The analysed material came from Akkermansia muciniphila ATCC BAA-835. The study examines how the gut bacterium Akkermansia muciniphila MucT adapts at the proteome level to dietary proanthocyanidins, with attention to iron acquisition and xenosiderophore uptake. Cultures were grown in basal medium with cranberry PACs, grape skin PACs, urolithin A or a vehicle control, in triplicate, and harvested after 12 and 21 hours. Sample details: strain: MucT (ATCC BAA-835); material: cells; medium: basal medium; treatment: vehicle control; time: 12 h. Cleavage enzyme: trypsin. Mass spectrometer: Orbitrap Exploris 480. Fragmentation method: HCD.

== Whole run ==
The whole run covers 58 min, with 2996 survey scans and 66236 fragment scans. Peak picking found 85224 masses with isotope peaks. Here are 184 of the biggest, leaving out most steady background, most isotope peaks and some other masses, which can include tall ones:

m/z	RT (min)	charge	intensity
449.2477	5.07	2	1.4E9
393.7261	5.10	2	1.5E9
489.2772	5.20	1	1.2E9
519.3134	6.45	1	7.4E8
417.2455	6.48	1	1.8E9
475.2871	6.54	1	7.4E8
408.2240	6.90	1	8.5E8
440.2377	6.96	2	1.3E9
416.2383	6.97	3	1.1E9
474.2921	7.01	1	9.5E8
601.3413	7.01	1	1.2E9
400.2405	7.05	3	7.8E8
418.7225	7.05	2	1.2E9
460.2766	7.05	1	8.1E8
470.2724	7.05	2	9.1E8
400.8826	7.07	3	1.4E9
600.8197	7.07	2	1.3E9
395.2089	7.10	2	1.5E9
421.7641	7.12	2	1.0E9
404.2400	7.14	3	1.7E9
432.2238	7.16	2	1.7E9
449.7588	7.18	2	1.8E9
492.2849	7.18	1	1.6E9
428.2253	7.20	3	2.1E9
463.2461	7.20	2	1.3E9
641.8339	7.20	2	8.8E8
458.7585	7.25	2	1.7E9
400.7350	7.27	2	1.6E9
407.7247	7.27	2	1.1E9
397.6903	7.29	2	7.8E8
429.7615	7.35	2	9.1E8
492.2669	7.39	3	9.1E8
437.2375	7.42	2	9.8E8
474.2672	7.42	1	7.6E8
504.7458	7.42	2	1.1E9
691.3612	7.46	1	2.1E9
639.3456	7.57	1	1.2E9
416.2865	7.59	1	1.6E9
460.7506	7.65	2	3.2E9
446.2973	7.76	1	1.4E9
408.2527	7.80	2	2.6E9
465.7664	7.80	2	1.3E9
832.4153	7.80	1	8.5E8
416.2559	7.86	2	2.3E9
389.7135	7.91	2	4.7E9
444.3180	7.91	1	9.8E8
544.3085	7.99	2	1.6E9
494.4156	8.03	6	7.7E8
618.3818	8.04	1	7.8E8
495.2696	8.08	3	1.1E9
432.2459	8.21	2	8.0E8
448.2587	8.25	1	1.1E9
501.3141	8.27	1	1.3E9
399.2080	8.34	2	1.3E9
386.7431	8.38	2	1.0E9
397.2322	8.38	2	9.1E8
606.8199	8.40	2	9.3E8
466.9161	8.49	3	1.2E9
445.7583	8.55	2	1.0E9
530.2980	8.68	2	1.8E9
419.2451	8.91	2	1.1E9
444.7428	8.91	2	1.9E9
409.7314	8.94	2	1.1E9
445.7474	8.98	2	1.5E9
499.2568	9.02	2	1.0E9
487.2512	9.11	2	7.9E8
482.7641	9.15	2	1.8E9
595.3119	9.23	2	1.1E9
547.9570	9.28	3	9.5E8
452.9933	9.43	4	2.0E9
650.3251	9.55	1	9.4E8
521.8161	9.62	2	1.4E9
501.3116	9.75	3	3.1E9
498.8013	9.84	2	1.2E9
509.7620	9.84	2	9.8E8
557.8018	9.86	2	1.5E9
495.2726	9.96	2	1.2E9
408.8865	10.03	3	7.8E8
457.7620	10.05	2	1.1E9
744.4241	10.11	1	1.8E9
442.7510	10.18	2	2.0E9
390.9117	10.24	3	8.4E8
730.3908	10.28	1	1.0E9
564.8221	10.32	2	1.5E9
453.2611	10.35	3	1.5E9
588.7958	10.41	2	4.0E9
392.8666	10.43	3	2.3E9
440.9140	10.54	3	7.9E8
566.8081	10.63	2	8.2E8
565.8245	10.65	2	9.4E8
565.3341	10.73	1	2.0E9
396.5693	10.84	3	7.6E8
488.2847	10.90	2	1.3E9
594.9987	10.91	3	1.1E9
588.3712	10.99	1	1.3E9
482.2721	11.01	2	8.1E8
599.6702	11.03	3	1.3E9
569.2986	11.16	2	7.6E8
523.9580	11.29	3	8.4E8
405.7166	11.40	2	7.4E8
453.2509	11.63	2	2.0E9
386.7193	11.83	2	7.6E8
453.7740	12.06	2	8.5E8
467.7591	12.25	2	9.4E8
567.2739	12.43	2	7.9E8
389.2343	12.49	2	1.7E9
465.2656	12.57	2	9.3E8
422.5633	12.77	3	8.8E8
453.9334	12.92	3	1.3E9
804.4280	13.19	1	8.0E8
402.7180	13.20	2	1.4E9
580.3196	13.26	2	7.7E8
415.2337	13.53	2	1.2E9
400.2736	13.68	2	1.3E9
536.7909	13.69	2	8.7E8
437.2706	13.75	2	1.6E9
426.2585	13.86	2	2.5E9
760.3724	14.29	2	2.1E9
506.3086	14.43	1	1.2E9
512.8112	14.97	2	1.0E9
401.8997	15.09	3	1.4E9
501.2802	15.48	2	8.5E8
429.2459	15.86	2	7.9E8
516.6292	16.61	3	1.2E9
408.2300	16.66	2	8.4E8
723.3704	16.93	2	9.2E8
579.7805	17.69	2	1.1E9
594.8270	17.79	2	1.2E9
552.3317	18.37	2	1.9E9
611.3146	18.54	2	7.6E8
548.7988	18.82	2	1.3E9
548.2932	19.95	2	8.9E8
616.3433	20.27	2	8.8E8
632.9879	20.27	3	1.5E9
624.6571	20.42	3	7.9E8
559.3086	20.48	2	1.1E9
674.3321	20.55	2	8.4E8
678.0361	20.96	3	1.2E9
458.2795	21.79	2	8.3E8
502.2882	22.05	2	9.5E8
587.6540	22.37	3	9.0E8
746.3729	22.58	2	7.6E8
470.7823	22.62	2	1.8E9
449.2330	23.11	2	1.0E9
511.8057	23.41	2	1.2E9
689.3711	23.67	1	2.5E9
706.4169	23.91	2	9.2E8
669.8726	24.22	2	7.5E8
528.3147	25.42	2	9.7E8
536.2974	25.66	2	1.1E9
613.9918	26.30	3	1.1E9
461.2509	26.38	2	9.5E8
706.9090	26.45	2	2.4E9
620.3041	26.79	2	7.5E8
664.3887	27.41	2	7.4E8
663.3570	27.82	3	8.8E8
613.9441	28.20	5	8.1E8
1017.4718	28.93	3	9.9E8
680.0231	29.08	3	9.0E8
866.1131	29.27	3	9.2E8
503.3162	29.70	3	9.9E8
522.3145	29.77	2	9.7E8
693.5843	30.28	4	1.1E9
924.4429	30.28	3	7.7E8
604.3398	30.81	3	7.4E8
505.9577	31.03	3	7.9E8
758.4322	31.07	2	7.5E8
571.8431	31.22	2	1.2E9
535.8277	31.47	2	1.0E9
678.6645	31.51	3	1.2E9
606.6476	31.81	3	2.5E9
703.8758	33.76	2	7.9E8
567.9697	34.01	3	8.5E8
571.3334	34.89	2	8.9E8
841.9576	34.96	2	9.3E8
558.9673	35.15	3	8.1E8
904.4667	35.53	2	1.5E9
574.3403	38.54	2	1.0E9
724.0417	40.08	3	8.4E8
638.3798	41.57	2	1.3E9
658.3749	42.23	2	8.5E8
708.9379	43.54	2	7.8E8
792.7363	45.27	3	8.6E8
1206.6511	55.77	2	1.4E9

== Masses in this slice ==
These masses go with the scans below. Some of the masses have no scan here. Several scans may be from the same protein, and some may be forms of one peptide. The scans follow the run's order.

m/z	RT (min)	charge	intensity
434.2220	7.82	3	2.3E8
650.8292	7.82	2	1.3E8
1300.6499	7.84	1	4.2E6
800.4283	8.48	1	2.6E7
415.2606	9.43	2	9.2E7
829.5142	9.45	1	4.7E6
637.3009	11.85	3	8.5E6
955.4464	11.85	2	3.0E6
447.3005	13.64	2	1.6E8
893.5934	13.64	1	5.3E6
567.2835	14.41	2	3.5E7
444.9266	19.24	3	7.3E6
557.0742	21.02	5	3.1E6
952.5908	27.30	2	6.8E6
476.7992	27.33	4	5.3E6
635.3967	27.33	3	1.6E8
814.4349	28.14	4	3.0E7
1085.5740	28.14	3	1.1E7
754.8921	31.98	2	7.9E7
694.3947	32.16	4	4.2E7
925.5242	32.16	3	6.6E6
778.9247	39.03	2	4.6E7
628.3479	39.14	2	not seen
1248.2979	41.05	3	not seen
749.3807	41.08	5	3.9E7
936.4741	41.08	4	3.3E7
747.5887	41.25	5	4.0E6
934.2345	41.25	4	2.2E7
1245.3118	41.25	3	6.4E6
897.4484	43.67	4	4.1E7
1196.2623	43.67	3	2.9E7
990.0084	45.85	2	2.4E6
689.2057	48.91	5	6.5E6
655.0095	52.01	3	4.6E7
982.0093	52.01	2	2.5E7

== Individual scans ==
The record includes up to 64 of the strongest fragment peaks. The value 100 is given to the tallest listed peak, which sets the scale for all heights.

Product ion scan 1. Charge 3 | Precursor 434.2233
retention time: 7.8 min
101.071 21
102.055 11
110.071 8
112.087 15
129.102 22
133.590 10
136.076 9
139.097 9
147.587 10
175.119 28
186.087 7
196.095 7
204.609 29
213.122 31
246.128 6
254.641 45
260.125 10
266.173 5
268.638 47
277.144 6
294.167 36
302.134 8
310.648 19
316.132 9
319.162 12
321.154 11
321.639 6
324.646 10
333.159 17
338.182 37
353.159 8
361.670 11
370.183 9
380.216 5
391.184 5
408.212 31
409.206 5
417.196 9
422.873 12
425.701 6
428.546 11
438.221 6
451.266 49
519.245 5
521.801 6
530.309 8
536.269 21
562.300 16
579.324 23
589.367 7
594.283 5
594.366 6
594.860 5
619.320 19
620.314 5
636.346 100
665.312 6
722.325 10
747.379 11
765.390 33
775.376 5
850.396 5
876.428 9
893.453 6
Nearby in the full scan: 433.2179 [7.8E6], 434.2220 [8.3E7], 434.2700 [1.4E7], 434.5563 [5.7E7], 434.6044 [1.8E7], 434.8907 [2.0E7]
Fragment ions:
175.12  y1 +R
338.18  y2 +Y
451.27  y3 +L
579.32  y4 +Q
636.35  y5 +G
765.39  y6 +E
893.45  y7 +Q
294.17  b2 +RH
147.59  b2++
408.21  b3 +N
204.61  b3++
536.27  b4 +Q
268.64  b4++
665.31  b5 +E
333.16  b5++
361.67  b6++ +G
850.40  b7 +Q
425.70  b7++
321.15  y2-NH3
562.30  y4-NH3
619.32  y5-NH3
747.38  y6-H2O
876.43  y7-NH3
438.22  y7-H2O++
277.14  b2-NH3
391.18  b3-NH3
196.10  b3-NH3++
519.25  b4-NH3
260.13  b4-NH3++
324.65  b5-NH3++
353.16  b6-NH3++
266.17  a2
380.22  a3
428.55  precursor-NH3+++
186.09  internal GQ
101.07  imm(Q)
102.06  imm(E)
110.07  imm(H)
112.09  imm(R-NH3)
136.08  imm(Y)
Sequence: RHNQEGQLYR [very strong]
Source protein: Hyalurononglucosaminidase (Amuc_0052, B2ULA9)

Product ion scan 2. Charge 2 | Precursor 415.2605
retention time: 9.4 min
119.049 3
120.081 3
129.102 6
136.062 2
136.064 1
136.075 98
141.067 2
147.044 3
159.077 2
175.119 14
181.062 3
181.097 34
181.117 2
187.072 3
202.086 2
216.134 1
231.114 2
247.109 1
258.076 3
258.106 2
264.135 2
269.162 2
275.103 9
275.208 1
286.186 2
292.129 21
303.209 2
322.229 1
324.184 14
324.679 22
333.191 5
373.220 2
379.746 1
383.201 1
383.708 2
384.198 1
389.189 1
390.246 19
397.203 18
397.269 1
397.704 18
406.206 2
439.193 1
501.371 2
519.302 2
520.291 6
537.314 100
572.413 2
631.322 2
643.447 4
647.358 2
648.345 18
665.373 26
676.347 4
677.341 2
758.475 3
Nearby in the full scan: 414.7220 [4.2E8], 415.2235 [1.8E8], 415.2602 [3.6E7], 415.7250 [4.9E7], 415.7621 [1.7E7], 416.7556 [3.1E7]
Fragment ions:
275.21  y2 +KK
501.37  y4 +LL
572.41  y5 +A
643.45  y6 +A
322.23  y6++
758.48  y7 +D
379.75  y7++
187.07  b2 +AD
258.11  b3 +A
129.10  y1-H2O
537.31  b6-H2O
159.08  a2
Sequence: ADAALLKK [very strong]
Source protein: Hyalurononglucosaminidase (Amuc_0052, B2ULA9)

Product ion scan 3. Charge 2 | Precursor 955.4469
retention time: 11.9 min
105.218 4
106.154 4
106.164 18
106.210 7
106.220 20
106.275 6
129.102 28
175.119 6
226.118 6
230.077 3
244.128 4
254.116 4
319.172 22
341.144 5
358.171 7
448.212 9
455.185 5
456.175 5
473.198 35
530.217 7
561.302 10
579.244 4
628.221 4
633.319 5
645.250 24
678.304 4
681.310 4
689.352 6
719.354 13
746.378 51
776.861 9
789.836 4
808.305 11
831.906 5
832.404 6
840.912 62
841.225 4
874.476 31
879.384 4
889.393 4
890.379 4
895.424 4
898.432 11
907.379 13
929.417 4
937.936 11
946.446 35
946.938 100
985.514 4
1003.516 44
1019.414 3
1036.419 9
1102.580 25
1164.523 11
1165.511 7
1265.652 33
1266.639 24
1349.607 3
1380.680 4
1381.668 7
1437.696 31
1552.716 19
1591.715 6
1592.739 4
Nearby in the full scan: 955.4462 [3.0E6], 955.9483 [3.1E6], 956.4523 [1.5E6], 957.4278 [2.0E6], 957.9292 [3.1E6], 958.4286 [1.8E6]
Fragment ions:
175.12  y1 +R
319.17  y3 +GS
448.21  y4 +E
561.30  y5 +L
689.35  y6 +Q
746.38  y7 +G
874.48  y8 +K
1003.52  y9 +E
1102.58  y10 +V
1265.65  y11 +Y
633.32  y11++
1380.68  y12 +D
1437.70  y13 +G
719.35  y13++
1552.72  y14 +D
776.86  y14++
840.91  y15++ +K
898.43  y16++ +D
230.08  b2 +ND
358.17  b3 +K
473.20  b4 +D
530.22  b5 +G
645.25  b6 +D
808.31  b7 +Y
907.38  b8 +V
1036.42  b9 +E
1164.52  b10 +K
1349.61  b12 +GQ
1591.72  b14 +LE
985.51  y9-H2O
831.91  y15-H2O++
832.40  y15-NH3++
341.14  b3-NH3
455.19  b4-H2O
456.18  b4-NH3
628.22  b6-NH3
1019.41  b9-NH3
879.38  a8
946.45  precursor-H2O++
946.94  precursor-NH3++
244.13  internal DK
Sequence: NDKDGDYVEKGQLEGSR [very strong]
Source protein: Hyalurononglucosaminidase (Amuc_0052, B2ULA9)

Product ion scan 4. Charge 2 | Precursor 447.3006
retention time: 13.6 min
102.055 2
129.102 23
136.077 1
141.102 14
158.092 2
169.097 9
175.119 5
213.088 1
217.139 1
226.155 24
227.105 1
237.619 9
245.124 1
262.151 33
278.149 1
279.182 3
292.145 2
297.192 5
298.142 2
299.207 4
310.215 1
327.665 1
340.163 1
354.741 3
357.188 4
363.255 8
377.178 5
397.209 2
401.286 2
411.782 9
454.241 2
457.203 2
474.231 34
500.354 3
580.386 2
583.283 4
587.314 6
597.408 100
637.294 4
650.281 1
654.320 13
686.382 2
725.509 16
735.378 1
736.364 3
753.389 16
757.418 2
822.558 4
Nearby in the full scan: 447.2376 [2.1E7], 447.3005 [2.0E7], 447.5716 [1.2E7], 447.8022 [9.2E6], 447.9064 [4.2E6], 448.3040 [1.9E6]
Fragment ions:
175.12  y1 +R
401.29  y3 +LL
500.35  y4 +V
597.41  y5 +P
299.21  y5++
725.51  y6 +K
363.26  y6++
822.56  y7 +P
411.78  y7++
169.10  b2 +AP
297.19  b3 +K
158.09  y1-NH3
580.39  y5-NH3
354.74  y6-NH3++
279.18  b3-H2O
141.10  a2
226.16  internal PK
310.22  internal PVL
Sequence: APKPVLLR [very strong]
Source protein: Hyalurononglucosaminidase (Amuc_0052, B2ULA9)
Probable co-eluting peptide: KNNPEAVIPDSR (3+), giving y2 262.15, b3 357.19, y3 377.18, b4 454.24, y4 474.23, b5 583.28, y5 587.31, b6 654.32, y6 686.38, b7 753.39, y7 757.42

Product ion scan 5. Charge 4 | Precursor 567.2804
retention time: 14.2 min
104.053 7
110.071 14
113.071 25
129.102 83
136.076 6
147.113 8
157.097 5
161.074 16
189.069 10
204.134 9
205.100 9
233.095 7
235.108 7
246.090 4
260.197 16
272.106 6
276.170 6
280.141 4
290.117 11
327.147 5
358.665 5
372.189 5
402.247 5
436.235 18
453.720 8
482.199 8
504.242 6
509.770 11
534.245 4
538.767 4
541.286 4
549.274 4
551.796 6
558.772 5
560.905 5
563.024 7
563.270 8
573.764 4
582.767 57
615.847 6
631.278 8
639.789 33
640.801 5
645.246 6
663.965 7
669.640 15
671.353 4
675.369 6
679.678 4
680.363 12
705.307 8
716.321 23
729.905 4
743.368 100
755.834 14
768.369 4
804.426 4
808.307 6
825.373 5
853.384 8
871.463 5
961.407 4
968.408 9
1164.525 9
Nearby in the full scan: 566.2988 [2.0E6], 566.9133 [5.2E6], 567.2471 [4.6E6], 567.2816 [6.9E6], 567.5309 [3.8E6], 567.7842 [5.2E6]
Compared with scan 3, this peptide measures about 356.21 Da heavier. Recurring here: scan 3's b6, b7 and b10. Moved by the same mass: scan 3's y3 to 675.37 (y6 here), y4 to 804.43 (y7 here).
Fragment ions:
147.11  y1 +K
260.20  y2 +L
675.37  y6
804.43  y7 +E
551.80  y10++ +GQL
615.85  y11++ +K
680.36  y12++ +E
729.91  y13++ +V
541.29  y14+++ +Y
679.68  y18+++
538.77  y19++++ +D
645.25  b6
808.31  b7 +Y
1164.53  b10 +VEK
582.77  b10++
669.64  b18+++
129.10  y1-H2O
671.35  y12-H2O++
573.76  b10-H2O++
563.02  precursor-NH3++++
136.08  imm(Y)
563.27  precursor-NH3++++ isotope
Sequence: NDKDGDYVEKGQLEGSRDLK [very strong]
Source protein: Hyalurononglucosaminidase (Amuc_0052, B2ULA9)

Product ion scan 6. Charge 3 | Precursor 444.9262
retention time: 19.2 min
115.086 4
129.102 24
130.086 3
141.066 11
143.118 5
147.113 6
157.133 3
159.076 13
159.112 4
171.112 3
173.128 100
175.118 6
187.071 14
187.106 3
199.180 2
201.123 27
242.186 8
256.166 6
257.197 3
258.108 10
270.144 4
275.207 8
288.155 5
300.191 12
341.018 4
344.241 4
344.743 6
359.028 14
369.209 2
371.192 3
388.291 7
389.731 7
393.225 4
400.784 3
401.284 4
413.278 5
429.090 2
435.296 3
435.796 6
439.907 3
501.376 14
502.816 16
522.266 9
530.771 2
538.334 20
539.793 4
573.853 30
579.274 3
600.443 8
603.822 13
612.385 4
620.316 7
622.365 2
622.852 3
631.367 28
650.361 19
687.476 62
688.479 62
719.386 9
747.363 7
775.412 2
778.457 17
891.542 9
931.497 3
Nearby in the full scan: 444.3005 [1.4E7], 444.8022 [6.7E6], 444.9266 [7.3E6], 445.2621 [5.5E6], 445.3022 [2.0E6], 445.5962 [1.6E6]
Against scan 2, the neutral mass is about 503.25 Da heavier. Shared peaks include scan 2's b2 and b3. Shifted by that mass, divided by the ion's charge: that scan's y2 to 778.46 (y6 here), y6++ to 573.85 (y10++ here), y7++ to 631.37 (y11++ here).
Fragment ions:
175.12  y1 +R
393.23  y3 +FA
522.27  y4 +E
650.36  y5 +K
778.46  y6 +K
389.73  y6++
891.54  y7 +L
502.82  y8++ +L
538.33  y9++ +A
573.85  y10++ +A
631.37  y11++ +D
187.07  b2 +AD
258.11  b3 +A
622.37  y11-H2O++
622.85  y11-NH3++
159.08  a2
256.17  internal AAL
371.19  internal DAAL
Sequence: ADAALLKKEFAR [very strong]
Source protein: Hyalurononglucosaminidase (Amuc_0052, B2ULA9)

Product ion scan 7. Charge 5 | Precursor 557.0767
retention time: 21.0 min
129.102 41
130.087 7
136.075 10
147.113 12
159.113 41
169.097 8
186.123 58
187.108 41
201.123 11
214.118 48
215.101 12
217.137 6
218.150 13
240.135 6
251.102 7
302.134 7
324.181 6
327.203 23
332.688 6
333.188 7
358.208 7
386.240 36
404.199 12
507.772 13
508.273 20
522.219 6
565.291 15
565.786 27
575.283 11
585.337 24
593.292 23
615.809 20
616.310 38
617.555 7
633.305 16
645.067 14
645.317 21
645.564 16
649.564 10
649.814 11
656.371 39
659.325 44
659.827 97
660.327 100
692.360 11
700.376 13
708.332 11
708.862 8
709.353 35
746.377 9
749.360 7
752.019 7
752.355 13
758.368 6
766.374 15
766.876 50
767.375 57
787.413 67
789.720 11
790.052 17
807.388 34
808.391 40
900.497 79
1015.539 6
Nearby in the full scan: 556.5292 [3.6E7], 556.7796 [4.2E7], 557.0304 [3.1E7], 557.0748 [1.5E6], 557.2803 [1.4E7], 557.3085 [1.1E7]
Fragment ions:
746.38  y7
708.33  y19+++
752.02  y20+++ +M
789.72  y21+++ +L
187.11  b2 +SV
169.10  b2-H2O
159.11  a2
136.08  imm(Y)
752.36  y20+++ isotope
790.05  y21+++ isotope
Sequence: SVEVLMGRNDKDGDYVEKGQLEGSR [weak] / ESPEVTVSMHSPAGVPVPVDGFSQEAK [very weak]
Source protein: Hyalurononglucosaminidase (Amuc_0052, B2ULA9), if the peptide is right
Probable co-eluting peptide: NVIMAGGINPK (2+), giving y1 147.11, b2 214.12, b3 327.20, y3 358.21, y6 585.34, y7 656.37, y8 787.41, y9 900.50

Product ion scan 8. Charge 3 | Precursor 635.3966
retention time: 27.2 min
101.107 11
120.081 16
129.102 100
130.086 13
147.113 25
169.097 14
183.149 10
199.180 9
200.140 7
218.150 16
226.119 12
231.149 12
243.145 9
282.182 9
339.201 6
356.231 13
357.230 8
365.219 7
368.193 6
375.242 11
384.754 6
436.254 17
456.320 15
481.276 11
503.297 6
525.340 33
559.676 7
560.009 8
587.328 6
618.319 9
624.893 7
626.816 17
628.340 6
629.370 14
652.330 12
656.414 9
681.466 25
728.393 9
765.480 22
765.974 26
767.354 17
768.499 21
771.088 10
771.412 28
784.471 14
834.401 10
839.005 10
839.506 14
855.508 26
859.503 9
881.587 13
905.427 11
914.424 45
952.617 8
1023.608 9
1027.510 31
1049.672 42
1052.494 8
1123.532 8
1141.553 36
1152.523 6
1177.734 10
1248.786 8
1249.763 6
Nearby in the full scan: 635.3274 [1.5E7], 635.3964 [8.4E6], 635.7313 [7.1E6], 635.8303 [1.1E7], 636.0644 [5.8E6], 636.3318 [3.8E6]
Fragment ions:
147.11  y1 +K
456.32  y4 +PLV
681.47  y6 +PK
768.50  y7 +S
384.75  y7++
881.59  y8 +L
952.62  y9 +A
1049.67  y10 +P
525.34  y10++
1177.73  y12 +GA
1248.79  y13 +A
624.89  y13++
765.48  y16++ +PAI
839.01  y17++ +F
559.68  y17+++
375.24  b3 +KVF
656.41  b6 +PAI
784.47  b8 +AG
855.51  b9 +A
1023.61  b11 +PA
129.10  y1-H2O
130.09  y1-NH3
357.23  b3-H2O
503.30  b11-H2O++
101.11  a1
226.12  internal GAP
282.18  internal PAI
481.28  internal PAIAGA
120.08  imm(F)
560.01  y17+++ isotope
839.51  y17++ isotope
Sequence: KVFPAIAGAPALSPKPLVK [very strong]
Source protein: Hyalurononglucosaminidase (Amuc_0052, B2ULA9)
Probable co-eluting peptide: KNIFDTDAFAK (2+), giving y2 218.15, b2 243.15, b3 356.23, y3 365.22, y4 436.25, y6 652.33, y7 767.35, b7 834.40, y8 914.42, y9 1027.51, y10 1141.55

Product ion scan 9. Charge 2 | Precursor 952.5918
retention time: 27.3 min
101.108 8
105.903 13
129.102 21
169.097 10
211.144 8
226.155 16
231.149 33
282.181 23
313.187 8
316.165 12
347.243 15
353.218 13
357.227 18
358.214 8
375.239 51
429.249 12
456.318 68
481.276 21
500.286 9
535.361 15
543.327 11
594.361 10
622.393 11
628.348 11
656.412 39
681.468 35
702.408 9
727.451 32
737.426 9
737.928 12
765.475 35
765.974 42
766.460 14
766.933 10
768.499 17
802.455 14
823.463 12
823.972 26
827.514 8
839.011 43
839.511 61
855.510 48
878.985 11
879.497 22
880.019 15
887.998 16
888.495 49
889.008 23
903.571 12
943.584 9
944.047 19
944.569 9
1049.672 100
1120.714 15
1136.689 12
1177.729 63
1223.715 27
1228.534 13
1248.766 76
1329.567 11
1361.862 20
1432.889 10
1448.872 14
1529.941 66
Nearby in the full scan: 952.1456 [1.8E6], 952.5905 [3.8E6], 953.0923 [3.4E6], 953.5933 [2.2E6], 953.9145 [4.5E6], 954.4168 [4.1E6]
Same neutral mass as scan 8, at another charge and at about the same time. Shared peaks include scan 8's y4, y6, y7, y10, y12, y13, y16++ and y17++.
Fragment ions:
456.32  y4
681.47  y6 +PK
768.50  y7 +S
1049.67  y10 +PAL
1120.71  y11 +A
1177.73  y12 +G
1248.77  y13 +A
1361.86  y14 +I
1432.89  y15 +A
1529.94  y16 +P
765.48  y16++
839.01  y17++ +F
375.24  b3 +KVF
543.33  b5 +PA
656.41  b6 +I
727.45  b7 +A
855.51  b9 +GA
1136.69  b12 +PAL
1223.72  b13 +S
1448.87  b15 +PK
129.10  y1-H2O
211.14  b2-NH3
357.23  b3-H2O
358.21  b3-NH3
766.46  b8-H2O
101.11  a1
347.24  a3
827.51  a9
943.58  precursor-H2O++
169.10  internal PA
226.16  internal PK
282.18  internal PAI
313.19  internal SPK
316.17  internal FPA
353.22  internal PAIA
429.25  internal FPAI
481.28  internal PAIAGA
535.36  internal PKPLV
594.36  internal PALSPK
765.97  y16++ isotope
839.51  y17++ isotope
Sequence: KVFPAIAGAPALSPKPLVK [very strong]
Source protein: Hyalurononglucosaminidase (Amuc_0052, B2ULA9)

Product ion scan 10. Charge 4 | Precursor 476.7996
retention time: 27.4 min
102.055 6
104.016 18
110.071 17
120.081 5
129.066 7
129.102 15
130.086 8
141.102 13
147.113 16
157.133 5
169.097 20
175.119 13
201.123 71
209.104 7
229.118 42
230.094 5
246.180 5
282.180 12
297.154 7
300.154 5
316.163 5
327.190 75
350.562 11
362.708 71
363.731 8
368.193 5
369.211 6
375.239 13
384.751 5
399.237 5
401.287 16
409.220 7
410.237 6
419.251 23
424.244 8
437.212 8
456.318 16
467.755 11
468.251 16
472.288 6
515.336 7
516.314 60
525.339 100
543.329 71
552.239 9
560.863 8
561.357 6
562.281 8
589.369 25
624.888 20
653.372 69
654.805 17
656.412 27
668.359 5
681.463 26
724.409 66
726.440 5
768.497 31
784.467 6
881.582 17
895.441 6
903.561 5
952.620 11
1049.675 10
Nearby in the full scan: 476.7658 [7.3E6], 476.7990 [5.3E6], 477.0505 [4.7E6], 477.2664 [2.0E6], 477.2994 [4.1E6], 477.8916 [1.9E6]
Same neutral mass as scan 9, at another charge and at about the same time. Recurring here: scan 9's b3, b5, b6, y4, y6, y7 and y10.
Fragment ions:
147.11  y1 +K
246.18  y2 +V
456.32  y4 +PL
681.46  y6 +PK
768.50  y7 +S
384.75  y7++
881.58  y8 +L
952.62  y9 +A
1049.68  y10 +P
525.34  y10++
350.56  y10+++
560.86  y11++ +A
589.37  y12++ +G
624.89  y13++ +A
375.24  b3 +KVF
472.29  b4 +P
543.33  b5 +A
656.41  b6 +I
784.47  b8 +AG
129.10  y1-H2O
130.09  y1-NH3
419.25  b9-H2O++
515.34  a5
282.18  internal PAI
297.15  internal AGAP
316.16  internal FPA
369.21  internal PALS
410.24  internal SPKP
120.08  imm(F)
Sequence: KVFPAIAGAPALSPKPLVK [very strong]
Source protein: Hyalurononglucosaminidase (Amuc_0052, B2ULA9)
Probable co-eluting peptide: DLAHDILR (2+), giving y1 175.12, b2 229.12, b3 300.15, y3 401.29, b4 437.21, y4 516.31, b5 552.24, y5 653.37, y6 724.41

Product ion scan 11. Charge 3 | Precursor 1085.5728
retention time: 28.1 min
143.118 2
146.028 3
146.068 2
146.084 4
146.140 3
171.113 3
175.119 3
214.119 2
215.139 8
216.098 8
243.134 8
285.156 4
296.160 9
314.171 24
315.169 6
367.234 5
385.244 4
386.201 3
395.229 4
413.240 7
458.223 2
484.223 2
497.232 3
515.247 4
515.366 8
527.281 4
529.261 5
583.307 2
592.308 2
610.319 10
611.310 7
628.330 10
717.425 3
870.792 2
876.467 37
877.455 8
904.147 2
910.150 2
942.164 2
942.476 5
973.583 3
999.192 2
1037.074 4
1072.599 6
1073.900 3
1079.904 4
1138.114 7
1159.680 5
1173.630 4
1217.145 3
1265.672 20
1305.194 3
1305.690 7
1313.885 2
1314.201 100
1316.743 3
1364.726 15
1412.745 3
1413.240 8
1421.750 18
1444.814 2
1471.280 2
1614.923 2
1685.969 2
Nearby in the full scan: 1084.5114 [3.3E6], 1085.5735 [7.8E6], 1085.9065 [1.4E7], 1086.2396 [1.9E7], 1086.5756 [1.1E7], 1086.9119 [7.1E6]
Fragment ions:
175.12  y1 +R
515.37  y4 +KIV
717.43  y6 +SD
973.58  y8 +QK
1159.68  y10 +SV
1444.81  y13 +EGV
1614.92  y15 +GL
1685.97  y16 +A
1037.07  y20++
1072.60  y21++ +A
1138.11  y22++ +M
1173.63  y23++ +A
1217.15  y24++ +S
1265.67  y25++ +P
1314.20  y26++ +P
1364.73  y27++ +T
1421.75  y28++ +N
1471.28  y29++ +V
243.13  b2 +EI
314.17  b3 +A
413.24  b4 +V
527.28  b5 +N
628.33  b6 +T
1305.19  y26-H2O++
1305.69  y26-NH3++
1412.75  y28-H2O++
1413.24  y28-NH3++
296.16  b3-H2O
395.23  b4-H2O
610.32  b6-H2O
611.31  b6-NH3
215.14  a2
385.24  a4
1079.90  precursor-NH3+++
143.12  internal AV-CO
171.11  internal AV
214.12  internal VN
216.10  internal NT
285.16  internal AVN
315.17  internal VNT
484.22  internal PPSAM
Sequence: EIAVNTPPSAMASSNVAGLEGVSVQKSDKIVR [very strong]
Source protein: Hyalurononglucosaminidase (Amuc_0052, B2ULA9)

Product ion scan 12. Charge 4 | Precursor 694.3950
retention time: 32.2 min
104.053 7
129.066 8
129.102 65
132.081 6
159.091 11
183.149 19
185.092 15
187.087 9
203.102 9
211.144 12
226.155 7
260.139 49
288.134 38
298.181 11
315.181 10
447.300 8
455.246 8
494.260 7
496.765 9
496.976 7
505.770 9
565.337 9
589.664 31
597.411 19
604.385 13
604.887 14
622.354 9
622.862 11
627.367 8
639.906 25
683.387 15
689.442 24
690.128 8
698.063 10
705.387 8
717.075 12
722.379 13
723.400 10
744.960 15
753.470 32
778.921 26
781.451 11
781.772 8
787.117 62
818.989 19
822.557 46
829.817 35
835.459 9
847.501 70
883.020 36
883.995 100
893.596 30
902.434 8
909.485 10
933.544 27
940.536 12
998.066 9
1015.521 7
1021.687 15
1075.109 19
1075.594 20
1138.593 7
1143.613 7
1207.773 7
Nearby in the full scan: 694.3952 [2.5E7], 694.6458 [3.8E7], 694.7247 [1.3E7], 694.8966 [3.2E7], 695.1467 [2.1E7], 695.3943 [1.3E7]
Fragment ions:
597.41  y5
822.56  y7 +PK
893.60  y8 +A
447.30  y8++
1021.69  y9 +K
1207.77  y10 +W
604.39  y10++
639.91  y11++ +A
689.44  y12++ +V
753.47  y13++ +Q
818.99  y14++ +M
847.50  y15++ +G
565.34  y15+++
883.02  y16++ +A
933.54  y17++ +T
998.07  y18++ +E
698.06  y19+++ +P
1075.11  y20++ +G
717.08  y20+++
787.12  y22+++ +PL
829.82  y23+++ +K
288.13  b2 +TW
683.39  b6
909.49  b8 +PE
455.25  b8++
505.77  b9++ +T
1138.59  b11 +AG
744.96  y13-NH3++
496.77  b9-H2O++
260.14  a2
129.07  internal AG
183.15  internal PL-CO
211.14  internal PL
226.16  internal KP
315.18  internal WK
494.26  internal PLGPE
104.05  imm(M)
159.09  imm(W)
604.89  y10++ isotope
Sequence: TWKPLGPETAGMQVAWKAPKPVLLR [very strong]
Source protein: Hyalurononglucosaminidase (Amuc_0052, B2ULA9)

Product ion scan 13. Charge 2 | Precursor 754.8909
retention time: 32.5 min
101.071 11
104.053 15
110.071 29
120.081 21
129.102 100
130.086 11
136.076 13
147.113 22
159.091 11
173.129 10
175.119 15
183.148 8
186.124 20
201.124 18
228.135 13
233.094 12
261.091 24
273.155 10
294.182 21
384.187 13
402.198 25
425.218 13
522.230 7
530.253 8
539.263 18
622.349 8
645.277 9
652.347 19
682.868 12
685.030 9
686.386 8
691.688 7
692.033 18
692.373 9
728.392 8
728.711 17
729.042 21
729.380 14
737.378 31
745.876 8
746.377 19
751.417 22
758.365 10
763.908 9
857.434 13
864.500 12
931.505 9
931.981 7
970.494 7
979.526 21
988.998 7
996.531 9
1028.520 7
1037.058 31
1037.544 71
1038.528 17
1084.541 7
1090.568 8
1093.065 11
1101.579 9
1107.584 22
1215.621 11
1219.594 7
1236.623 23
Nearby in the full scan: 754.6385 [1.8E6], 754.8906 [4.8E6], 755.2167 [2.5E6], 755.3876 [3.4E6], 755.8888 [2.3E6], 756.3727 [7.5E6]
Fragment ions:
147.11  y1 +K
294.18  y2 +F
425.22  y3 +M
539.26  y4 +N
652.35  y5 +L
751.42  y6 +V
864.50  y7 +I
979.53  y8 +D
1107.58  y9 +Q
1236.62  y10 +E
682.87  y11++ +K
273.16  b3 +SGK
402.20  b4 +E
530.25  b5 +Q
645.28  b6 +D
758.37  b7 +I
857.43  b8 +V
129.10  y1-H2O
130.09  y1-NH3
522.23  y4-NH3
1090.57  y9-NH3
1219.59  y10-NH3
384.19  b4-H2O
745.88  precursor-H2O++
746.38  precursor-NH3++
101.07  imm(Q)
104.05  imm(M)
120.08  imm(F)
Sequence: SGKEQDIVLNMFK [very strong]
Source protein: Hyalurononglucosaminidase (Amuc_0052, B2ULA9)

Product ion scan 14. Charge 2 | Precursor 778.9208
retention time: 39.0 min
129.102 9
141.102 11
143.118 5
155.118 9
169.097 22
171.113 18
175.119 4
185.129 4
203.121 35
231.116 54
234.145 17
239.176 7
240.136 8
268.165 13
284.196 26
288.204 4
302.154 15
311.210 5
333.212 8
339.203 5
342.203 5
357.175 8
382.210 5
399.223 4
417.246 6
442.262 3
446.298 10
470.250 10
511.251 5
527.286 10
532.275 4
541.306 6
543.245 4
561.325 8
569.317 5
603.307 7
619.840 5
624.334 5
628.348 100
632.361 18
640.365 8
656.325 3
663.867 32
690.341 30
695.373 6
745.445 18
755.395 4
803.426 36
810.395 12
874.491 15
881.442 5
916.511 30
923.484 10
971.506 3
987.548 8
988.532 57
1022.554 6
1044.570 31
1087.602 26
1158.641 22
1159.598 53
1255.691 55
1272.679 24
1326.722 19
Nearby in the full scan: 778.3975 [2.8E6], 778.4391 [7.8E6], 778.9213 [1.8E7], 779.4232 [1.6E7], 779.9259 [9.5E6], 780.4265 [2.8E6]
Fragment ions:
234.15  y2 +SK
333.21  y3 +V
446.30  y4 +I
561.33  y5 +D
632.36  y6 +A
745.45  y7 +L
874.49  y8 +E
988.53  y9 +N
1087.60  y10 +V
1158.64  y11 +A
1255.69  y12 +P
628.35  y12++
1326.72  y13 +A
663.87  y13++
231.12  b2 +VM
302.15  b3 +A
569.32  b6 +PAV
129.10  y1-H2O
971.51  y9-NH3
619.84  y12-NH3++
203.12  a2
141.10  internal AP-CO
169.10  internal AP
185.13  internal LA
240.14  internal APA
268.17  internal PAV
339.20  internal APAV
357.18  internal NEL
382.21  internal PAVN
399.22  internal ADIV
511.25  internal PAVNE
624.33  internal PAVNEL
Sequence: VMAPAVNELADIVSK [very strong]
Source protein: Hyalurononglucosaminidase (Amuc_0052, B2ULA9)
Probable co-eluting peptide: VAILDGAILSADEIR (2+), giving b2 171.11, y1 175.12, b3 284.20, y2 288.20, y3 417.25, y4 532.28, y5 603.31, b7 640.37, y6 690.34, y7 803.43, y8 916.51, y9 987.55, y10 1044.57, y11 1159.60, y12 1272.68

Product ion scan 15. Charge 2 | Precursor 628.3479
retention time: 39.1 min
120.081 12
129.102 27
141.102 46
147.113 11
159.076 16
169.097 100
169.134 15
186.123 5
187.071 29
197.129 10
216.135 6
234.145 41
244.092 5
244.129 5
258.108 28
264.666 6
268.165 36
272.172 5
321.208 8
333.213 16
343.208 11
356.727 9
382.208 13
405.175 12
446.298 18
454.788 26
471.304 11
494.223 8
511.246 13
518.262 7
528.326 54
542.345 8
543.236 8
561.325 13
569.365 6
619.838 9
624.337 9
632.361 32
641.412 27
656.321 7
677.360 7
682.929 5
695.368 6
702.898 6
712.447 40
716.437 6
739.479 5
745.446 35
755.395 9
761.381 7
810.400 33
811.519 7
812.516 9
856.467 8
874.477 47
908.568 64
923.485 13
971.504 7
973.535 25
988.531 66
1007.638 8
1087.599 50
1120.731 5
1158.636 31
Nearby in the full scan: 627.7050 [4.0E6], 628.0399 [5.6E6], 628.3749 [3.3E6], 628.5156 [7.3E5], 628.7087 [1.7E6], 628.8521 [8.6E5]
Compared with scan 14, this peptide measures about 301.15 Da lighter. Shared peaks include that scan's y3, y4, y5, y6, y7, y9, y10 and y11. Moved by the same mass: scan 14's b6 to 268.17 (b3 here).
Fragment ions:
147.11  y1 +K
234.15  y2 +S
333.21  y3 +V
446.30  y4 +I
561.33  y5 +D
632.36  y6 +A
745.45  y7 +L
988.53  y9 +NE
1087.60  y10 +V
1158.64  y11 +A
169.10  b2 +PA
268.17  b3 +V
382.21  b4 +N
511.25  b5 +E
624.34  b6 +L
695.37  b7 +A
810.40  b8 +D
923.49  b9 +I
129.10  y1-H2O
216.14  y2-H2O
971.50  y9-NH3
494.22  b5-NH3
677.36  b7-H2O
141.10  a2
619.84  precursor-NH3++
159.08  internal AD-CO
187.07  internal AD
244.09  internal NE
Sequence: PAVNELADIVSK [very strong]
Source protein: Hyalurononglucosaminidase (Amuc_0052, B2ULA9)

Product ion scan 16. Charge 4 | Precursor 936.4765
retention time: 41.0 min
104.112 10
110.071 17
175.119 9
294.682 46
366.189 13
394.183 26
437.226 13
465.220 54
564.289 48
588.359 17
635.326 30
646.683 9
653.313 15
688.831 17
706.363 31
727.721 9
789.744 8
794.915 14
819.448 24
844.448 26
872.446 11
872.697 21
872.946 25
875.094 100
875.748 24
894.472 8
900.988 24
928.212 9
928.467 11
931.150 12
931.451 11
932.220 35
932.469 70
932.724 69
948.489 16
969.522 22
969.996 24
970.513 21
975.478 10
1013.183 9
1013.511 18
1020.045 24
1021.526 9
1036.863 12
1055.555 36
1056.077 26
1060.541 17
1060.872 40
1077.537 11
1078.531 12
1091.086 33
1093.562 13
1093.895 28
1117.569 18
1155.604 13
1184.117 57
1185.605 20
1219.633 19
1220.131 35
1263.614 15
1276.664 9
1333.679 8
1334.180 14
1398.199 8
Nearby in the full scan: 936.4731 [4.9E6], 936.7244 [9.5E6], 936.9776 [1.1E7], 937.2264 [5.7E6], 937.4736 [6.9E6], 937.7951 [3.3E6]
Fragment ions:
175.12  y1 +R
588.36  y5
294.68  y5++
794.92  y15++
844.45  y16++ +V
900.99  y17++ +L
969.52  y18++ +H
646.68  y18+++
1020.05  y19++ +T
1055.56  y20++ +A
1091.09  y21++ +A
727.72  y21+++
1155.60  y22++ +E
1184.12  y23++ +G
789.74  y23+++
1219.63  y24++ +A
1276.66  y25++ +N
1333.68  y26++ +N
1398.20  y27++ +E
932.47  y27+++
975.48  y28+++ +E
1013.18  y29+++ +L
1036.86  y30+++ +A
1060.54  y31+++ +A
1093.56  y32+++ +V
872.45  y34++++ +HA
394.18  b4
465.22  b5 +A
564.29  b6 +V
635.33  b7 +A
706.36  b8 +A
819.45  b9 +L
948.49  b10 +E
1077.54  b11 +E
653.31  b13++ +NN
688.83  b14++ +A
366.19  a4
437.23  a5
932.22  precursor-NH3++++
110.07  imm(H)
872.70  y34++++ isotope
872.95  y34++++ 2nd isotope
1013.51  y29+++ isotope
1060.87  y31+++ isotope
1078.53  b11 isotope
1093.90  y32+++ isotope
1220.13  y24++ isotope
1334.18  y26++ isotope
Sequence: AGQHAVAALEENNAGEAATHLVQATQALAAMDGISRR [very strong]
Source protein: Hyalurononglucosaminidase (Amuc_0052, B2ULA9)

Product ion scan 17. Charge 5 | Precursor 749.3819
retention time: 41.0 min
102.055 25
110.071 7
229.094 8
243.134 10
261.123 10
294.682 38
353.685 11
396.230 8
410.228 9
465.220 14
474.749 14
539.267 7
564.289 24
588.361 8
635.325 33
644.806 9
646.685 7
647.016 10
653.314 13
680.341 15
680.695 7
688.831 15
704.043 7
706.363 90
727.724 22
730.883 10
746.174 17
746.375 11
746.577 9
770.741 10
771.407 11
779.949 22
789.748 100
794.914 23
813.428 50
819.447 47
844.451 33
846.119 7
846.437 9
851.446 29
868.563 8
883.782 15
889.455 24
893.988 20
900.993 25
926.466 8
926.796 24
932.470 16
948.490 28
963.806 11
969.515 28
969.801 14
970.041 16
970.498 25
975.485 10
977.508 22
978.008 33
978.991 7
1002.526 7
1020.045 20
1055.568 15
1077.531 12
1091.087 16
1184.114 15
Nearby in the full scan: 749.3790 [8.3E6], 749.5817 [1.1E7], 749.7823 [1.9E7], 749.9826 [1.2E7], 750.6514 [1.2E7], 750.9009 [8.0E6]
Same neutral mass as scan 16, at another charge and at about the same time. The peaks in common include that scan's y19++, y20++, y21++, y21+++, y23++, y23+++, y27+++ and y28+++.
Fragment ions:
588.36  y5
294.68  y5++
730.88  y14++
794.91  y15++ +Q
844.45  y16++ +V
900.99  y17++ +L
969.52  y18++ +H
646.69  y18+++
1020.05  y19++ +T
1055.57  y20++ +A
704.04  y20+++
1091.09  y21++ +A
727.72  y21+++
770.74  y22+++ +E
1184.11  y23++ +G
789.75  y23+++
813.43  y24+++ +A
851.45  y25+++ +N
889.46  y26+++ +N
932.47  y27+++ +E
975.49  y28+++ +E
465.22  b5
564.29  b6 +V
635.33  b7 +A
706.36  b8 +A
353.69  b8++
819.45  b9 +L
410.23  b9++
948.49  b10 +E
474.75  b10++
1077.53  b11 +E
539.27  b11++
653.31  b13++ +NN
688.83  b14++ +A
970.50  b30+++
644.81  b13-NH3++
229.09  internal NN
243.13  internal LE
102.06  imm(E)
110.07  imm(H)
647.02  y18+++ isotope
Sequence: AGQHAVAALEENNAGEAATHLVQATQALAAMDGISRR [very strong]
Source protein: Hyalurononglucosaminidase (Amuc_0052, B2ULA9)

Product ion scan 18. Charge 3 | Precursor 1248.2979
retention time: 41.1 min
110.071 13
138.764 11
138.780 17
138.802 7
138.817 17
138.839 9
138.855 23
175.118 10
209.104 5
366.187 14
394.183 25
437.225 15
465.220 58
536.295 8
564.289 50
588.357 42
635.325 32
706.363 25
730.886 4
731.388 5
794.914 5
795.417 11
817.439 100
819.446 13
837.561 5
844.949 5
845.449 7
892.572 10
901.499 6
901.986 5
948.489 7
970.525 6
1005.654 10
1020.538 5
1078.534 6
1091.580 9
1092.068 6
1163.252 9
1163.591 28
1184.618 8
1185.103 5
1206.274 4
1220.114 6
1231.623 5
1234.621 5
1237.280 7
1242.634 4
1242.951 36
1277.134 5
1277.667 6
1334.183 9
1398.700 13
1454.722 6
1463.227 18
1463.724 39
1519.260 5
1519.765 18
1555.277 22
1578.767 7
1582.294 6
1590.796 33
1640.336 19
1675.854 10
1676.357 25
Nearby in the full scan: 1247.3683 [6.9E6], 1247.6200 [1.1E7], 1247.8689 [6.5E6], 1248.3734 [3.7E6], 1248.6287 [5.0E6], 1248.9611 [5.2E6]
Same neutral mass as scan 17, in a different charge state and at about the same time. Shared peaks include that scan's b6, b7, b8, b9, b10, y5, y14++ and y15++.
Fragment ions:
175.12  y1 +R
588.36  y5
730.89  y14++
794.91  y15++ +Q
1519.26  y29++
394.18  b4
465.22  b5 +A
564.29  b6 +V
635.33  b7 +A
706.36  b8 +A
819.45  b9 +L
948.49  b10 +E
536.30  y10-H2O++
366.19  a4
437.23  a5
110.07  imm(H)
731.39  y14++ isotope
Sequence: AGQHAVAALEENNAGEAATHLVQATQALAAMDGISRR [strong]
Source protein: Hyalurononglucosaminidase (Amuc_0052, B2ULA9)

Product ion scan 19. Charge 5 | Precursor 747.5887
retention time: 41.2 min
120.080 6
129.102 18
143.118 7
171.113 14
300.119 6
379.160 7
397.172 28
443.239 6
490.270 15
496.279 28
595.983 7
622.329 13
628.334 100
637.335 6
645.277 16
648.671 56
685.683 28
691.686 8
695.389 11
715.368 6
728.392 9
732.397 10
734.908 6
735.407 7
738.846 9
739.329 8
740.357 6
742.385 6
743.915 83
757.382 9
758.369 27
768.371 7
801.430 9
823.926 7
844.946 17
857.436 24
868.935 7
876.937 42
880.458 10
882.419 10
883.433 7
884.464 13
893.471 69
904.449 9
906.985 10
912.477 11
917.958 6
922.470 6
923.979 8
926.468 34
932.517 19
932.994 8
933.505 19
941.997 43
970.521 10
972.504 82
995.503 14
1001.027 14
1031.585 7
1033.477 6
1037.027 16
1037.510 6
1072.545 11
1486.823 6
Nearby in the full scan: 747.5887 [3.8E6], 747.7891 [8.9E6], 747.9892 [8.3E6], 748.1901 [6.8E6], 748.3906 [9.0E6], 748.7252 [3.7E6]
Fragment ions:
732.40  y6
932.52  y8 +SL
1031.59  y9 +V
695.39  y13++
1486.82  y14 +P
743.92  y14++
496.28  y14+++
801.43  y15++ +D
844.95  y16++ +S
893.47  y17++ +P
595.98  y17+++
942.00  y18++ +P
628.33  y18+++
758.37  b7
857.44  b8 +V
970.52  b9 +L
876.94  b15++
926.47  b16++ +V
129.10  y1-H2O
715.37  y6-NH3
734.91  y14-H2O++
735.41  y14-NH3++
884.46  y17-H2O++
932.99  y18-H2O++
740.36  b7-H2O
917.96  b16-NH3++
300.12  internal PSD
397.17  internal PPSD
490.27  internal KFDV
120.08  imm(F)
Sequence: SGKEQDIVLNMFKFDVPPSDPGTSLVSLSDRNLK [strong]
Source protein: Hyalurononglucosaminidase (Amuc_0052, B2ULA9)

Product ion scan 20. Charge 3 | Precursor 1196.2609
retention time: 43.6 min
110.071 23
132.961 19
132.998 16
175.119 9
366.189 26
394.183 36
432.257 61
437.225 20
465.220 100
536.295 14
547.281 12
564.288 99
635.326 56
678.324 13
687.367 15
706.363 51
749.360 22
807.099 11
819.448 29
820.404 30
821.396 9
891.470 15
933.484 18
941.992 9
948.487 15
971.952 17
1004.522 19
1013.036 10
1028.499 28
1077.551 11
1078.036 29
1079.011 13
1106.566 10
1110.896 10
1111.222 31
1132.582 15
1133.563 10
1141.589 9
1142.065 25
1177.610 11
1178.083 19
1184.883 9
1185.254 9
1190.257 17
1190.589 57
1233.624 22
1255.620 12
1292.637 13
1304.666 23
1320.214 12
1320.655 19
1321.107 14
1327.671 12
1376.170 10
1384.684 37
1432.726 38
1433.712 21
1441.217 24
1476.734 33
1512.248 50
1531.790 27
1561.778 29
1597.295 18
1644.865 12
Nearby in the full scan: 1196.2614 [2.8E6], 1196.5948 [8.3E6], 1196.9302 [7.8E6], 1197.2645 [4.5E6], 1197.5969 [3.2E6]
Compared with scan 18, this peptide measures about 156.11 Da lighter. Recurring here: scan 18's b4, b5, b6, b7, b8, b9, b10 and y1. Moved by the same mass, divided by the ion's charge: scan 18's y5 to 432.26 (y4 here), y29++ to 1441.22 (y28++ here).
Fragment ions:
175.12  y1 +R
432.26  y4 +GIS
547.28  y5 +D
678.32  y6 +M
749.36  y7 +A
820.40  y8 +A
933.48  y9 +L
1004.52  y10 +A
1132.58  y11 +Q
1233.62  y12 +T
1304.67  y13 +A
1432.73  y14 +Q
1531.79  y15 +V
1644.87  y16 +L
891.47  y17++ +H
941.99  y18++ +T
1013.04  y20++ +AA
1141.59  y23++ +AGE
1255.62  y25++ +NN
1384.68  y27++ +EE
1441.22  y28++ +L
1476.73  y29++ +A
1512.25  y30++ +A
1561.78  y31++ +V
1597.30  y32++ +A
394.18  b4
465.22  b5 +A
564.29  b6 +V
635.33  b7 +A
706.36  b8 +A
819.45  b9 +L
948.49  b10 +E
971.95  b20++
1028.50  b21++ +L
1078.04  b22++ +V
1142.07  b23++ +Q
1327.67  b27++
1376.17  y27-NH3++
1133.56  b23-NH3++
366.19  a4
437.23  a5
536.30  a6
1190.26  precursor-H2O+++
1190.59  precursor-NH3+++
110.07  imm(H)
Sequence: AGQHAVAALEENNAGEAATHLVQATQALAAMDGISR [very strong]
Source protein: Hyalurononglucosaminidase (Amuc_0052, B2ULA9)

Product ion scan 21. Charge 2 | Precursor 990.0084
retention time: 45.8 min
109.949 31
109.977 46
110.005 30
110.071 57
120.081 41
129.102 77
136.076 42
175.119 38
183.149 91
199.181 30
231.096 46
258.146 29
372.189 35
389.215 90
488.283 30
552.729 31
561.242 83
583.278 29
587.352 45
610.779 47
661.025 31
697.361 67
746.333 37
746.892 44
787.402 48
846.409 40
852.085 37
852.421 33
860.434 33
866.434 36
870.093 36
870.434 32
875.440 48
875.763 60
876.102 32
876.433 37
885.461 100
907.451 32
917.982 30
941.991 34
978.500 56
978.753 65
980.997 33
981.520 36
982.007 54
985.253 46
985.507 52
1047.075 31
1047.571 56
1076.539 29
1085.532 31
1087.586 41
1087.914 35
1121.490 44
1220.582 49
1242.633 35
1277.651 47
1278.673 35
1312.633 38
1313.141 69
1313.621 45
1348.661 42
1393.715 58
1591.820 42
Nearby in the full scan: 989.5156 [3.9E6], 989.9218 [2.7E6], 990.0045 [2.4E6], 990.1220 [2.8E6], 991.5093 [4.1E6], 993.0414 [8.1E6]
Fragment ions:
175.12  y1 +R
1220.58  y10
1348.66  y12 +GA
389.22  b3 +LM[Oxidation]K
787.40  y14-NH3++
372.19  b3-NH3
981.00  precursor-H2O++
120.08  imm(F)
Sequence: LM[Oxidation]KEIGAWVDAFEQLGR [strong]
Source protein: Hyalurononglucosaminidase (Amuc_0052, B2ULA9)

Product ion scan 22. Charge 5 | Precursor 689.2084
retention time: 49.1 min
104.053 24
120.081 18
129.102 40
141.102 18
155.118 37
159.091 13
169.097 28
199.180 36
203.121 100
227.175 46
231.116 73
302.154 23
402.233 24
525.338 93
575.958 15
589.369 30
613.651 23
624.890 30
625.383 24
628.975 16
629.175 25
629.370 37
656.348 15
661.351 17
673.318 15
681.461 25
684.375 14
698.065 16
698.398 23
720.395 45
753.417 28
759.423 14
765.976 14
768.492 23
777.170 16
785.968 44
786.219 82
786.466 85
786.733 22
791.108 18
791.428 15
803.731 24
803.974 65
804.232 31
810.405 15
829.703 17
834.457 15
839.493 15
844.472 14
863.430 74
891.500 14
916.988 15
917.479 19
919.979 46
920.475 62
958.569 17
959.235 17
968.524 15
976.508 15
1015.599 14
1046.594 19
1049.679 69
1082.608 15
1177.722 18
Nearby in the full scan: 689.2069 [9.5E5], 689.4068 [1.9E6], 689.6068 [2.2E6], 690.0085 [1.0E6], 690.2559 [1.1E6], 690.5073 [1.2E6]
Against scan 10, this peptide measures about 1537.84 Da heavier. Recurring here: scan 10's y6, y7, y10, y10++, y12++ and y13++.
Fragment ions:
681.46  y6
768.49  y7 +S
1049.68  y10 +PAL
525.34  y10++
1177.72  y12 +GA
589.37  y12++
624.89  y13++ +A
958.57  y28+++
628.98  y31^5 +PAV
231.12  b2 +VM
302.15  b3 +A
129.10  y1-H2O
203.12  a2
104.05  imm(M)
120.08  imm(F)
629.18  y31^5 isotope
629.37  y31^5 2nd isotope
Sequence: VMAPAVNELADIVSKKVFPAIAGAPALSPKPLVK [weak]
Source protein: Hyalurononglucosaminidase (Amuc_0052, B2ULA9), if the peptide is right

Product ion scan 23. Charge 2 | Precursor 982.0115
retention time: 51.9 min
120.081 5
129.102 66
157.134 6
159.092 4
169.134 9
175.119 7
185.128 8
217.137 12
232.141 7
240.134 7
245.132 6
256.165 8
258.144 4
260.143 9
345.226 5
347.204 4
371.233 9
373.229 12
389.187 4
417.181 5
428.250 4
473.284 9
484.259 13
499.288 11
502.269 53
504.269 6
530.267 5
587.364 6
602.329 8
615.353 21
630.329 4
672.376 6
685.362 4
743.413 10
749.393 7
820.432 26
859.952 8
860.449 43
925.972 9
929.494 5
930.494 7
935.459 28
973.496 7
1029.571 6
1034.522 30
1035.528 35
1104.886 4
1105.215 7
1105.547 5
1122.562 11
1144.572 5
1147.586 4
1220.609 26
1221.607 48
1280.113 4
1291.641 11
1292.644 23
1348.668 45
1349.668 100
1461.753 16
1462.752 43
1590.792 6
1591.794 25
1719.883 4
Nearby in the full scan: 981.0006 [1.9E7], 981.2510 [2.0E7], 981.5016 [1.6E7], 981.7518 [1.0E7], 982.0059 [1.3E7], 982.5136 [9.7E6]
Against scan 21, this peptide measures about 15.99 Da lighter. The peaks in common include scan 21's y1, y10 and y12. Moved by the same mass: scan 21's b3 to 373.23.
Fragment ions:
175.12  y1 +R
232.14  y2 +G
345.23  y3 +L
473.28  y4 +Q
602.33  y5 +E
749.39  y6 +F
820.43  y7 +A
935.46  y8 +D
1034.52  y9 +V
1220.61  y10 +W
1291.64  y11 +A
1348.67  y12 +G
1461.75  y13 +I
1590.79  y14 +E
859.95  y15++ +K
245.13  b2 +LM
373.23  b3 +K
502.27  b4 +E
615.35  b5 +I
672.38  b6 +G
743.41  b7 +A
929.49  b8 +W
484.26  b4-H2O
217.14  a2
973.50  precursor-NH3++
240.13  internal KE-H2O
258.14  internal KE
260.14  internal MK
389.19  internal MKE
428.25  internal KEIG
120.08  imm(F)
159.09  imm(W)
1035.53  y9 isotope
Sequence: LMKEIGAWVDAFEQLGR [very strong]
Source protein: Hyalurononglucosaminidase (Amuc_0052, B2ULA9)

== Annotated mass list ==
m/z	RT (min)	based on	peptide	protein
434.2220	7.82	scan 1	RHNQEGQLYR	Hyalurononglucosaminidase (B2ULA9)
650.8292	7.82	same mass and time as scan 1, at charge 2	RHNQEGQLYR	Hyalurononglucosaminidase (B2ULA9)
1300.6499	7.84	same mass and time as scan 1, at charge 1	RHNQEGQLYR	Hyalurononglucosaminidase (B2ULA9)
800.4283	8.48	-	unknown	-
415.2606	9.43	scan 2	ADAALLKK	Hyalurononglucosaminidase (B2ULA9)
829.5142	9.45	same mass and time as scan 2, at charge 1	ADAALLKK	Hyalurononglucosaminidase (B2ULA9)
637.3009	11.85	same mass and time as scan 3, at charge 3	NDKDGDYVEKGQLEGSR	Hyalurononglucosaminidase (B2ULA9)
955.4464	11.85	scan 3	NDKDGDYVEKGQLEGSR	Hyalurononglucosaminidase (B2ULA9)
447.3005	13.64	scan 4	APKPVLLR	Hyalurononglucosaminidase (B2ULA9)
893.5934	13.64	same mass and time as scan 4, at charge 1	APKPVLLR	Hyalurononglucosaminidase (B2ULA9)
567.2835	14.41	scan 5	NDKDGDYVEKGQLEGSRDLK	Hyalurononglucosaminidase (B2ULA9)
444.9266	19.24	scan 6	ADAALLKKEFAR	Hyalurononglucosaminidase (B2ULA9)
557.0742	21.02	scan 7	SVEVLMGRNDKDGDYVEKGQLEGSR (uncertain)	Hyalurononglucosaminidase (B2ULA9), if the peptide is right
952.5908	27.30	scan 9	KVFPAIAGAPALSPKPLVK	Hyalurononglucosaminidase (B2ULA9)
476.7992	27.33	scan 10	KVFPAIAGAPALSPKPLVK	Hyalurononglucosaminidase (B2ULA9)
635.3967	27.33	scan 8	KVFPAIAGAPALSPKPLVK	Hyalurononglucosaminidase (B2ULA9)
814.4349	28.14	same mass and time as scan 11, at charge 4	EIAVNTPPSAMASSNVAGLEGVSVQKSDKIVR	Hyalurononglucosaminidase (B2ULA9)
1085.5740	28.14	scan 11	EIAVNTPPSAMASSNVAGLEGVSVQKSDKIVR	Hyalurononglucosaminidase (B2ULA9)
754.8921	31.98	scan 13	SGKEQDIVLNMFK	Hyalurononglucosaminidase (B2ULA9)
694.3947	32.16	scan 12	TWKPLGPETAGMQVAWKAPKPVLLR	Hyalurononglucosaminidase (B2ULA9)
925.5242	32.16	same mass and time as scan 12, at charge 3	TWKPLGPETAGMQVAWKAPKPVLLR	Hyalurononglucosaminidase (B2ULA9)
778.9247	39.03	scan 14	VMAPAVNELADIVSK	Hyalurononglucosaminidase (B2ULA9)
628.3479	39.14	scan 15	PAVNELADIVSK	Hyalurononglucosaminidase (B2ULA9)
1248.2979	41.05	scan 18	AGQHAVAALEENNAGEAATHLVQATQALAAMDGISRR	Hyalurononglucosaminidase (B2ULA9)
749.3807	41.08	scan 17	AGQHAVAALEENNAGEAATHLVQATQALAAMDGISRR	Hyalurononglucosaminidase (B2ULA9)
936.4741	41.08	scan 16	AGQHAVAALEENNAGEAATHLVQATQALAAMDGISRR	Hyalurononglucosaminidase (B2ULA9)
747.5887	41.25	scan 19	SGKEQDIVLNMFKFDVPPSDPGTSLVSLSDRNLK	Hyalurononglucosaminidase (B2ULA9)
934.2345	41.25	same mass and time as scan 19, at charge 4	SGKEQDIVLNMFKFDVPPSDPGTSLVSLSDRNLK	Hyalurononglucosaminidase (B2ULA9)
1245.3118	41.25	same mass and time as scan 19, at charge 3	SGKEQDIVLNMFKFDVPPSDPGTSLVSLSDRNLK	Hyalurononglucosaminidase (B2ULA9)
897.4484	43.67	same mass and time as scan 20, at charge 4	AGQHAVAALEENNAGEAATHLVQATQALAAMDGISR	Hyalurononglucosaminidase (B2ULA9)
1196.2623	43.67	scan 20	AGQHAVAALEENNAGEAATHLVQATQALAAMDGISR	Hyalurononglucosaminidase (B2ULA9)
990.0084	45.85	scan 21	LM[Oxidation]KEIGAWVDAFEQLGR	Hyalurononglucosaminidase (B2ULA9)
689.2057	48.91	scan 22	VMAPAVNELADIVSKKVFPAIAGAPALSPKPLVK (uncertain)	Hyalurononglucosaminidase (B2ULA9), if the peptide is right
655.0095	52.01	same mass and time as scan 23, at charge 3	LMKEIGAWVDAFEQLGR	Hyalurononglucosaminidase (B2ULA9)
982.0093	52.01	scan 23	LMKEIGAWVDAFEQLGR	Hyalurononglucosaminidase (B2ULA9)

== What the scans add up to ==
- Scans 1, 2, 3, 4, 5, 6, 8, 9, 10, 11, 12, 13, 14, 15, 16, 17, 18, 19, 20, 21 and 23: 16 peptides of Hyalurononglucosaminidase (Amuc_0052, B2ULA9). These scans cover residues 463-474, 491-553, 562-595, 646-690, 714-745 and 831-864 of its 953 residues. Scans 7 and 22 may belong here too.